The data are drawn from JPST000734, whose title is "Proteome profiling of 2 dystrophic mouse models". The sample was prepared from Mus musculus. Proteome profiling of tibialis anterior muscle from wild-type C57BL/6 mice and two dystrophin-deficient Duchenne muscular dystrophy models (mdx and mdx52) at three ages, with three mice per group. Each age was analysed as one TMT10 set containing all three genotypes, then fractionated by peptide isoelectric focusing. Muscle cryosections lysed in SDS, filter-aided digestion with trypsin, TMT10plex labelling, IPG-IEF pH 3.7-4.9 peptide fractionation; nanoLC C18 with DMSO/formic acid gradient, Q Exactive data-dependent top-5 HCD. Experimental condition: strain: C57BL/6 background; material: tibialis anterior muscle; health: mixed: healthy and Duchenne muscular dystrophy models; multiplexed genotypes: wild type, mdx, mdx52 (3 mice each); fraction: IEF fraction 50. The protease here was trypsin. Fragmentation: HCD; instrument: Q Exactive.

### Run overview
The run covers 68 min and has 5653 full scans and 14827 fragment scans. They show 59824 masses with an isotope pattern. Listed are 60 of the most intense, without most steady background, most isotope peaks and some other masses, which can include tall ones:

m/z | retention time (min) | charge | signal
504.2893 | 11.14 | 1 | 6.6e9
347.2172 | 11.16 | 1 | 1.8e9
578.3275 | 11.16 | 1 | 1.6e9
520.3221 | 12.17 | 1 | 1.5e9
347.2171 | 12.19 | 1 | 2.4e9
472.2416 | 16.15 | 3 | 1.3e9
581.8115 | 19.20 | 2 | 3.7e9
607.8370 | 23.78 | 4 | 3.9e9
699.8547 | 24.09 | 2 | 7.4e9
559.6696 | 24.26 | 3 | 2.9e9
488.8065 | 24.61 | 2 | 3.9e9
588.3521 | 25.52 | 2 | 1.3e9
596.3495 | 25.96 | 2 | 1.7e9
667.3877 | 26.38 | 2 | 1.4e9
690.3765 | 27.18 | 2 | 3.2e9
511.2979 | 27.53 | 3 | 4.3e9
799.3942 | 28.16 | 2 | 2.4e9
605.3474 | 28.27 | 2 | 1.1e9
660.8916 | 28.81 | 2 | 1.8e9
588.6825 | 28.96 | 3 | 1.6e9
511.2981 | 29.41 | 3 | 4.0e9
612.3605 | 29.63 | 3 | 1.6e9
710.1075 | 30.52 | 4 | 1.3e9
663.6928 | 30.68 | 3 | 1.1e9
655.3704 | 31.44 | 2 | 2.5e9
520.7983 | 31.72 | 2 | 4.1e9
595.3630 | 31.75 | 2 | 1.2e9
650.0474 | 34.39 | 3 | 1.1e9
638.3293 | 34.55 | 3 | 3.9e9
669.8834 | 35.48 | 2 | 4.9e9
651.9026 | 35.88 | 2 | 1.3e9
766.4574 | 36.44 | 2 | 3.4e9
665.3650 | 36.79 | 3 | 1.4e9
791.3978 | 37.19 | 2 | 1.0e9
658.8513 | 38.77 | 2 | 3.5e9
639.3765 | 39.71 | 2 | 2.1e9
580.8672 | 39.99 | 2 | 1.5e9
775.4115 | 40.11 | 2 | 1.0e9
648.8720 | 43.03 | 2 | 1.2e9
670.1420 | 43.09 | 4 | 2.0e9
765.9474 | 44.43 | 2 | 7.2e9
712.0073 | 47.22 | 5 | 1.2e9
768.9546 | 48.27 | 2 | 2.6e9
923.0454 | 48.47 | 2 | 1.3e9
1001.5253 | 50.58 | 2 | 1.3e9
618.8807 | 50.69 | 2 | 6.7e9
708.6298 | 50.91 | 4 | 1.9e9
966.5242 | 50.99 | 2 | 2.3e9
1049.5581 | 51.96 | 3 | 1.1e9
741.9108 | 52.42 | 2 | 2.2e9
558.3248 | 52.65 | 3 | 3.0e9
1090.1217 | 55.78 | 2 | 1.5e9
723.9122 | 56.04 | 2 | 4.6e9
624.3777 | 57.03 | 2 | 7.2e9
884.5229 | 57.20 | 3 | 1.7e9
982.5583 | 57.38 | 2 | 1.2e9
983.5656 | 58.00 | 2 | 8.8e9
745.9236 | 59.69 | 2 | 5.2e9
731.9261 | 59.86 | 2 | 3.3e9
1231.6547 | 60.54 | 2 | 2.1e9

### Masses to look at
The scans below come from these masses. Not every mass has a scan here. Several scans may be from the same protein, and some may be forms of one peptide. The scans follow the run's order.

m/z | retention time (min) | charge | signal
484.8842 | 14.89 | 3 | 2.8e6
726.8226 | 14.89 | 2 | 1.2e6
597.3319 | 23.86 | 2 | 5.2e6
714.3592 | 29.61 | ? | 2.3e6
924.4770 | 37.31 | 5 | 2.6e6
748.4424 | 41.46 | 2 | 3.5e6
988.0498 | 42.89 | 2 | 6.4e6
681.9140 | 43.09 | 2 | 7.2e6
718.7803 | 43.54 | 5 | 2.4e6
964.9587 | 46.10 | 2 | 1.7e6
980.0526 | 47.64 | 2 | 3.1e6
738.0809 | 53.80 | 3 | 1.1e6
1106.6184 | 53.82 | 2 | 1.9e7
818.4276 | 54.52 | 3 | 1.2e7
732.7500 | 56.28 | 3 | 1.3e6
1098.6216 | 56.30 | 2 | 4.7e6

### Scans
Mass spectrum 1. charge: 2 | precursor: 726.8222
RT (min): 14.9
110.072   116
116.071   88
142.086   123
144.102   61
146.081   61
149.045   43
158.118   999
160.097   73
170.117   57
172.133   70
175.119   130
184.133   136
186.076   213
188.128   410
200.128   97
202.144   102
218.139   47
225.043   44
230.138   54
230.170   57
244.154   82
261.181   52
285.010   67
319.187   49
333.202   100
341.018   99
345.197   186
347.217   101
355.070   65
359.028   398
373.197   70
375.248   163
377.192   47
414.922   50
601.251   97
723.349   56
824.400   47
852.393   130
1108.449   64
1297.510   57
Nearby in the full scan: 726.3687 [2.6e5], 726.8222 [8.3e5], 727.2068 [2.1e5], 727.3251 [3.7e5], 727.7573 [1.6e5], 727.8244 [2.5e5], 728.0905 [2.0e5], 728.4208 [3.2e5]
Shortlist:
1. [TMT6plex]-DYTGGEHC[Carbamidomethyl]ER - 90%
Source protein: Laminin subunit beta-2 (Lamb2, Q61292)
Ion assignments:
b1	345.197
y1	175.119
b6	852.393
H immonium	110.072
y4	601.251
y9	1108.449
intact tag	230.170
b5	723.349
a6	824.400

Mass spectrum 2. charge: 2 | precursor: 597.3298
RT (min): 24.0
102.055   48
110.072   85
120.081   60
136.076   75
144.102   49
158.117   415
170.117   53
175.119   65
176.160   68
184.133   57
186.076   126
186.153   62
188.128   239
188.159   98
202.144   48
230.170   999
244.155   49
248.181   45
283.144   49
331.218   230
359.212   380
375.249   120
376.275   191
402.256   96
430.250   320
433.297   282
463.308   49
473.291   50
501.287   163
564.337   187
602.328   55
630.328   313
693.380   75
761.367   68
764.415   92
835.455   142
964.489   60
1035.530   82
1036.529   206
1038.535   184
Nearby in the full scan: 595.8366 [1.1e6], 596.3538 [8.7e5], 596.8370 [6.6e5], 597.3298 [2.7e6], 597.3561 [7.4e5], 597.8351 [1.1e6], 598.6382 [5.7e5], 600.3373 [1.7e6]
Shortlist:
1. [TMT6plex]-EAAEMGK[TMT6plex] - 90%
Source protein: Elongation factor 1-alpha 2 (Eef1a2, P62631) (or a close relative)
Ion assignments:
intact tag	230.170
b1	359.212
b2	430.250
b4	630.328
y2	433.297
a1	331.218
y1	376.275
y3	564.337
b3	501.287
y6	835.455
a2	402.256
y5	764.415
y4	693.380
b5	761.367
a3	473.291
E immonium	102.055

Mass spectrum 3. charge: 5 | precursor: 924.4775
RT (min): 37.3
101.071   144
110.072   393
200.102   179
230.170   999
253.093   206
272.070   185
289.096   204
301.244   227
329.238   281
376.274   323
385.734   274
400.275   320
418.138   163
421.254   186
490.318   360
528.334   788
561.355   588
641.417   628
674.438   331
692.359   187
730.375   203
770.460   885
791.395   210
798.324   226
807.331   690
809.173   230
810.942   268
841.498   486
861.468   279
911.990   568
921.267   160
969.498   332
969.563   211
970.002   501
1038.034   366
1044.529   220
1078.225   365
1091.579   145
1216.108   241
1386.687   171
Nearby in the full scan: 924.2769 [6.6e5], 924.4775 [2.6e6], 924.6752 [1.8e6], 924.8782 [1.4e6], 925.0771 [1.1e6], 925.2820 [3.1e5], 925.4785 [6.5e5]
Shortlist:
1. [TMT6plex]-VAQLEAQC[Carbamidomethyl]QEPC[Carbamidomethyl]K[TMT6plex]DSVQIHDTTGK[TMT6plex]DC[Carbamidomethyl]QEIANK[TMT6plex] as its M+1 isotope - 98%
Source protein: Fibrinogen gamma chain (Fgg, Q8VCM7)
Ion assignments:
intact tag	230.170
b5	770.460
b3	528.334
b4	641.417
y3	561.355
y12++	911.990
y13++ M+1	970.002
b6	841.498
H immonium	110.072
y14++	1038.034
y2	490.318
y13++	969.498
y4	674.438
y1	376.274
b2	400.275
b1	329.238
y11++	861.468
y10++	810.942
a1	301.244
b7	969.563
internal HD	253.093
internal QC[Carbamidomethyl]	289.096
internal PC[Carbamidomethyl]K[TMT6plex]D	730.375
y14+++	692.359
internal AQ	200.102
b10	1386.687
internal C[Carbamidomethyl]QE	418.138
y7	1091.579
Q immonium	101.071

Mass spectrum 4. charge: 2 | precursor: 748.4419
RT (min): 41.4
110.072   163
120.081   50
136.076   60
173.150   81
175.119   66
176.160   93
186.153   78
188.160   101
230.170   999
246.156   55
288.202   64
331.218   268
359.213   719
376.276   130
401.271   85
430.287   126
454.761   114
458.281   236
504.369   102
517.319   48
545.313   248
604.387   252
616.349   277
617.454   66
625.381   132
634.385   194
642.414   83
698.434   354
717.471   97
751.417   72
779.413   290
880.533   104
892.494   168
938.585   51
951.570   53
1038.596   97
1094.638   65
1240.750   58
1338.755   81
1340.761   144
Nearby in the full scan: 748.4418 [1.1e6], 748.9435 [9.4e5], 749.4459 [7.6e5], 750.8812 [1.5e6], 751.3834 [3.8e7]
Shortlist:
1. [TMT6plex]-EVSAYIK[Succinyl]K[TMT6plex] - 90%
Source protein: Elongation factor 1-alpha 2 (Eef1a2, P62631)
Ion assignments:
intact tag	230.170
b1	359.213
b5	779.413
b4	616.349
a1	331.218
y2	604.387
b3	545.313
b2	458.281
b6	892.494
y1	376.276
a2	430.287
y4	880.533
y6	1038.596
y3	717.471
a5	751.417
Y immonium	136.076
y5	951.570
a3	517.319

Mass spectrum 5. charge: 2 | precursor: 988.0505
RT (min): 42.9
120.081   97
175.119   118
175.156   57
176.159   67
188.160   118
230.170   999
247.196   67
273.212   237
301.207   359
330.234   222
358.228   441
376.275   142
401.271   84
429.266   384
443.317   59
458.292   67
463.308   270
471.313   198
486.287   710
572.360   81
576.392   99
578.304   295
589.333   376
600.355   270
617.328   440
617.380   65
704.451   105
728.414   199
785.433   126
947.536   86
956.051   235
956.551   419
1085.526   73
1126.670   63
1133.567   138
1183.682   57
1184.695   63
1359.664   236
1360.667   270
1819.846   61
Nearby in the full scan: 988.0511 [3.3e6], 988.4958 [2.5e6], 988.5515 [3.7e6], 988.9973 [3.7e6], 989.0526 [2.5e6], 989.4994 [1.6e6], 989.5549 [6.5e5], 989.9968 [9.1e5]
Shortlist:
1. [TMT6plex]-QLEQGPM[Oxidation]IEQLSK[TMT6plex] - 99%
Source protein: Large ribosomal subunit protein mL42 (Mrpl42, Q9CPV3)
Ion assignments:
intact tag	230.170
b1	358.228
precursor-CH4SO++ M+1	956.551
y2	463.308
b3	600.355
precursor-CH4SO++	956.051
a1	330.234
b4	728.414
b2	471.313
y1	376.275
b5	785.433
y4	704.451
y3	576.392
a3	572.360
y9-CH4SO M+1	1184.695
y8-CH4SO	1126.670
a2	443.317
y9-CH4SO	1183.682
Likely co-fragmented peptide: [TMT6plex]-AQGMPEGGGALAEGFQAR [z=2] - y1 175.119, b2 429.266, b3 486.287, y5 578.304, b4 617.328, b10 1085.526, y12 1133.567, y14 1359.664

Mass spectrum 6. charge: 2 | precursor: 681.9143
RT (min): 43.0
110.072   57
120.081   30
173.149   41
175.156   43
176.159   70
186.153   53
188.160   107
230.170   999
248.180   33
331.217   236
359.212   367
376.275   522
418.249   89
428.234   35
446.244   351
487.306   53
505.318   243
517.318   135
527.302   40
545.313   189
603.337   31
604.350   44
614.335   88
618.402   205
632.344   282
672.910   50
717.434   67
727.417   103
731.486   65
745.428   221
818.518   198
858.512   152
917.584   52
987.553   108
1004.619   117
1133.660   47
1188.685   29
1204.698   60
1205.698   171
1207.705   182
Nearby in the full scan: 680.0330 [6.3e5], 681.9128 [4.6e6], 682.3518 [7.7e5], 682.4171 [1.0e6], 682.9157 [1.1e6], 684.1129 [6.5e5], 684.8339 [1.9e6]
Shortlist:
1. [TMT6plex]-ESVSLLEK[TMT6plex] - 99%
Source protein: Early endosome antigen 1 (Eea1, Q8BL66)
Ion assignments:
intact tag	230.170
y1	376.275
b1	359.212
b2	446.244
b4	632.344
y2	505.318
a1	331.217
b5	745.428
y3	618.402
y5	818.518
b3	545.313
b6	858.512
a3	517.318
y7	1004.619
b7	987.553
b5-H2O	727.417
a2	418.249
b4-H2O	614.335
a5	717.434
y4	731.486
y2-H2O	487.306
y6	917.584
precursor-H2O++	672.910
a4	604.350
b3-H2O	527.302
b2-H2O	428.234

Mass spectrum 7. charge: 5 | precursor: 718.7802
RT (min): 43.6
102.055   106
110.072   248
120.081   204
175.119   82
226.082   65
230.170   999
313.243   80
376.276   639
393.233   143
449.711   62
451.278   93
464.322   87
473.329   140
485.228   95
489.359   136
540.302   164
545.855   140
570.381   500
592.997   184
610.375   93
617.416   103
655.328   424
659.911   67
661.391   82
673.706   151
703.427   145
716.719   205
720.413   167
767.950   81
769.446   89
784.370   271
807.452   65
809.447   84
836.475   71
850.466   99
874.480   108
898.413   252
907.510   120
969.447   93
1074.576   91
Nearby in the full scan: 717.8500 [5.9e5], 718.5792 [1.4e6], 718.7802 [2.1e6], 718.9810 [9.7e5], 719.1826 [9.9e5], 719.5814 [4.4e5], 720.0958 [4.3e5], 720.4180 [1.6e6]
Shortlist:
1. [TMT6plex]-YFDENAAEDFEK[TMT6plex]HESVEYK[TMT6plex]PPK[TMT6plex] as its M+1 isotope - 99%
Source protein: Ubiquitin carboxyl-terminal hydrolase 15 (Usp15, Q8R5H1)
Ion assignments:
intact tag	230.170
y1	376.276
y3	570.381
b3	655.328
b4	784.370
b5	898.413
H immonium	110.072
F immonium	120.081
b2	540.302
y8++	703.427
b1	393.233
y2	473.329
y5++	545.855
E immonium	102.055
y15+++	850.466
y6++	610.375
b6	969.447
y4++	464.322
y9++	767.950
y10++	836.475
y7++	659.911
y14+++	807.452

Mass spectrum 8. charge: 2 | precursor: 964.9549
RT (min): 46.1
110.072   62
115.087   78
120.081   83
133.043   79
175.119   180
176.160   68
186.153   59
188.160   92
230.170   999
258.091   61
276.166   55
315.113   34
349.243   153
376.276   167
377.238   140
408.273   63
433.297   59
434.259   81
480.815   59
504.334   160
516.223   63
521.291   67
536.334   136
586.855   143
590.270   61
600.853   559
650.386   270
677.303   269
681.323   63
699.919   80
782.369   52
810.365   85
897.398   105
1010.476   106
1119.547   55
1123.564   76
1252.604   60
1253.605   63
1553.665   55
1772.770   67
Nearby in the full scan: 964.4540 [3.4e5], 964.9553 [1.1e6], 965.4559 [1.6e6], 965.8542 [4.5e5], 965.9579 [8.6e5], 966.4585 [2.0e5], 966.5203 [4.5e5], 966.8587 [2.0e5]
Shortlist:
1. [TMT6plex]-FGSC[Carbamidomethyl]ESLLESGPC[Carbamidomethyl]TR - 99%
Source protein: Myosin XVIIIb (Myo18b, E9PV66)
Ion assignments:
intact tag	230.170
y6	677.303
y1	175.119
a1	349.243
b1	377.238
b7	1010.476
b6	897.398
b5	810.365
F immonium	120.081
b2	434.259
C(cam) immonium	133.043
b8	1123.564
b3	521.291
y4-NH3	516.223
b4	681.323
b9 M+1	1253.605
y5	590.270
b9	1252.604
y2	276.166
y10	1119.547
a5	782.369
internal GPC[Carbamidomethyl]	315.113

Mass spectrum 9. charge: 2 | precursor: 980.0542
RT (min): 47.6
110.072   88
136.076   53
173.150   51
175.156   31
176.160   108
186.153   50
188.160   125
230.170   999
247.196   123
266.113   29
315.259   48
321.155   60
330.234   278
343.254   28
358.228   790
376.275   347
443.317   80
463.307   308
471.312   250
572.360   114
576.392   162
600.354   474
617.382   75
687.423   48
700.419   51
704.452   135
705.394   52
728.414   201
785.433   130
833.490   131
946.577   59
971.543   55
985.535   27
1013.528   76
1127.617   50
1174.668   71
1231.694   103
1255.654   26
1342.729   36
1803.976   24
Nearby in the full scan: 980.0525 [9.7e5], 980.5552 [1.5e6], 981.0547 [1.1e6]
Compared with scan 5, this peptide measures about 15.99 Da lighter. Recurring here: that scan's b2, b3, b4, b5, y1, y2, y3 and y4.
Shortlist:
1. [TMT6plex]-QLEQGPMIEQLSK[TMT6plex] - 99%
Source protein: Large ribosomal subunit protein mL42 (Mrpl42, Q9CPV3)
Ion assignments:
intact tag	230.170
b1	358.228
b3	600.354
y1	376.275
y2	463.307
a1	330.234
b2	471.312
b4	728.414
y3	576.392
y4	704.452
y5	833.490
b5	785.433
a3	572.360
y9	1231.694
a2	443.317
b7	1013.528
y8	1174.668
y6	946.577
precursor-NH3++	971.543
a4	700.419
y4-NH3	687.423
y10-NH3	1342.729
a7	985.535
b9	1255.654

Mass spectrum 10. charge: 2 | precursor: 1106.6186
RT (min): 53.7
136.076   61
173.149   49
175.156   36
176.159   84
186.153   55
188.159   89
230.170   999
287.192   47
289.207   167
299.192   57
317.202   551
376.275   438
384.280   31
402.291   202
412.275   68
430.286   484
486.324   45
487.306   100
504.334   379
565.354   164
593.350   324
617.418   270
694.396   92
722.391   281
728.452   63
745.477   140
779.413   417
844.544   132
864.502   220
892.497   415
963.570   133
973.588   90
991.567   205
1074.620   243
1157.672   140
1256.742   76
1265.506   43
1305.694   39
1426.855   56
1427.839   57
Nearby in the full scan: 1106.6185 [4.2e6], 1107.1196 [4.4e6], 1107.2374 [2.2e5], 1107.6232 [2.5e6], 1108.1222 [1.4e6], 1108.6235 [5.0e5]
Shortlist:
1. [TMT6plex]-SLYEGLVM[Oxidation]TEVQIQK[TMT6plex] - 99%
Source protein: GrpE protein homolog 1, mitochondrial (Grpel1, Q99LP6)
Ion assignments:
intact tag	230.170
b1	317.202
b2	430.286
y1	376.275
b5	779.413
b6	892.497
y2	504.334
b3	593.350
b4	722.391
y3	617.418
precursor-CH4SO++	1074.620
a6	864.502
b7	991.567
a2	402.291
a1	289.207
a3	565.354
y4	745.477
y8-CH4SO	1157.672
a7	963.570
y5	844.544
y2-NH3	487.306
a4	694.396
y6	973.588
y9-CH4SO	1256.742
b2-H2O	412.275
y4-NH3	728.452
Y immonium	136.076
y2-H2O	486.324

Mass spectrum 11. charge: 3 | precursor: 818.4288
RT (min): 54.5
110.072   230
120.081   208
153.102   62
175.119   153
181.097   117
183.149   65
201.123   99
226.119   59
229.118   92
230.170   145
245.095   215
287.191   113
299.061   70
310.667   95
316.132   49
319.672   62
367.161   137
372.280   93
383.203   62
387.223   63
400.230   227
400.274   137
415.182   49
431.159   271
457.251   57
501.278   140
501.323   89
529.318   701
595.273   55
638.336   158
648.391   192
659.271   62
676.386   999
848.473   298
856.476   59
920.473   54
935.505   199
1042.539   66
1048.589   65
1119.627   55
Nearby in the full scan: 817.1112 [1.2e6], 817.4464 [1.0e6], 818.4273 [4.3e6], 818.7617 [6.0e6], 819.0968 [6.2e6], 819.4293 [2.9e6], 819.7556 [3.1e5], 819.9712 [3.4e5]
Shortlist:
1. [TMT6plex]-GIEFPM[Oxidation]ADLDALSPIHTPQR - 99%
Source protein: TOM1-like protein 2 (Tom1l2, Q5SRX1)
Ion assignments:
b4	676.386
b3	529.318
y7	848.473
internal PM[Oxidation]AD	431.159
H immonium	110.072
y3	400.230
internal PM[Oxidation]	245.095
F immonium	120.081
y8	935.505
a4	648.391
y5	638.336
y1	175.119
intact tag	230.170
y4	501.278
b2	400.274
b1	287.191
internal LS	201.123
y5-H2O++	310.667
a2	372.280
internal DL	229.118
a3	501.323
b8-CH4SO	1042.539
y9	1048.589
y5++	319.672
internal PM[Oxidation]ADLD	659.271
y3-NH3	383.203
b6-CH4SO	856.476
internal PQ	226.119
y10	1119.627
b6	920.473
internal ADLD	415.182
internal PM[Oxidation]A	316.132

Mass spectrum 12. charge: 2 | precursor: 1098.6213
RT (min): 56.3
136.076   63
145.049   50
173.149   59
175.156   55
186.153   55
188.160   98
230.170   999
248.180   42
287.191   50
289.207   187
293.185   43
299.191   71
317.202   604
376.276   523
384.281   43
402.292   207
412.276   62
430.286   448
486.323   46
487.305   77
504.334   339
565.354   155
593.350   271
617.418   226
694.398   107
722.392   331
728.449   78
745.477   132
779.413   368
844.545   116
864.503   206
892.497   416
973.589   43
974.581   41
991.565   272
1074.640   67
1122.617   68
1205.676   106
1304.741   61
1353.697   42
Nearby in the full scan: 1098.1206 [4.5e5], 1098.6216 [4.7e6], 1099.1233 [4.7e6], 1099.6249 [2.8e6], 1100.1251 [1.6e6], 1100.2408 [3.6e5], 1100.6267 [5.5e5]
Compared with scan 10, this peptide measures about 15.99 Da lighter. Recurring here: that scan's b6, b7, y1, y2, y3, y4, y5 and y6.
Shortlist:
1. [TMT6plex]-SLYEGLVMTEVQIQK[TMT6plex] - 99%
Source protein: GrpE protein homolog 1, mitochondrial (Grpel1, Q99LP6)
Ion assignments:
intact tag	230.170
b1	317.202
y1	376.276
b2	430.286
b6	892.497
b5	779.413
y2	504.334
b4	722.392
b7	991.565
b3	593.350
y3	617.418
a2	402.292
a6	864.503
a1	289.207
a3	565.354
y4	745.477
y5	844.545
a4	694.398
y8	1205.676
y4-NH3	728.449
y2-NH3	487.305
y7	1074.640
Y immonium	136.076
b2-H2O	412.276
y9	1304.741
y2-H2O	486.323
y6	973.589

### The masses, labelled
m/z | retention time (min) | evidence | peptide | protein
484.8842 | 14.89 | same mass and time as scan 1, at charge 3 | [TMT6plex]-DYTGGEHC[Carbamidomethyl]ER | Lamb2
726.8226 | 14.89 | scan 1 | [TMT6plex]-DYTGGEHC[Carbamidomethyl]ER | Lamb2
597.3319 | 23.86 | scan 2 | [TMT6plex]-EAAEMGK[TMT6plex] | Eef1a2 (or a close relative)
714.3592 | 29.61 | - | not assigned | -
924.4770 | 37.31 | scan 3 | [TMT6plex]-VAQLEAQC[Carbamidomethyl]QEPC[Carbamidomethyl]K[TMT6plex]DSVQIHDTTGK[TMT6plex]DC[Carbamidomethyl]QEIANK[TMT6plex] as its M+1 isotope | Fgg
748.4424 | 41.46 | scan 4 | [TMT6plex]-EVSAYIK[Succinyl]K[TMT6plex] | Eef1a2
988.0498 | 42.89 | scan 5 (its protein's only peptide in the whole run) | [TMT6plex]-QLEQGPM[Oxidation]IEQLSK[TMT6plex] | Mrpl42 (rests on one peptide)
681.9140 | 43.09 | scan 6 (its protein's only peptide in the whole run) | [TMT6plex]-ESVSLLEK[TMT6plex] | Eea1 (rests on one peptide)
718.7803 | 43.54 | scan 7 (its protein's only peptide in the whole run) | [TMT6plex]-YFDENAAEDFEK[TMT6plex]HESVEYK[TMT6plex]PPK[TMT6plex] as its M+1 isotope | Usp15 (rests on one peptide)
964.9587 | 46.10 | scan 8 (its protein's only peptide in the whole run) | [TMT6plex]-FGSC[Carbamidomethyl]ESLLESGPC[Carbamidomethyl]TR | Myo18b (rests on one peptide)
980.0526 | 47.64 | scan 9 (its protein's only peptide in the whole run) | [TMT6plex]-QLEQGPMIEQLSK[TMT6plex] | Mrpl42 (rests on one peptide)
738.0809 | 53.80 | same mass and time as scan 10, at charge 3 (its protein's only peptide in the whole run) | [TMT6plex]-SLYEGLVM[Oxidation]TEVQIQK[TMT6plex] | Grpel1 (rests on one peptide)
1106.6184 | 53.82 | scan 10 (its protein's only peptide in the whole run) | [TMT6plex]-SLYEGLVM[Oxidation]TEVQIQK[TMT6plex] | Grpel1 (rests on one peptide)
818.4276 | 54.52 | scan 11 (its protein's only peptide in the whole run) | [TMT6plex]-GIEFPM[Oxidation]ADLDALSPIHTPQR | Tom1l2 (rests on one peptide)
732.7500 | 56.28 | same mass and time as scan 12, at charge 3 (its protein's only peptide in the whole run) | [TMT6plex]-SLYEGLVMTEVQIQK[TMT6plex] | Grpel1 (rests on one peptide)
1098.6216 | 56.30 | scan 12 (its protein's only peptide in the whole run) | [TMT6plex]-SLYEGLVMTEVQIQK[TMT6plex] | Grpel1 (rests on one peptide)

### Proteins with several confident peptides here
- Scans 2 and 4: 2 peptides of Elongation factor 1-alpha 2 (Eef1a2, P62631). These scans cover residues 45-51 and 173-180 of its 463 residues. 1 of the peptides could also come from a close relative.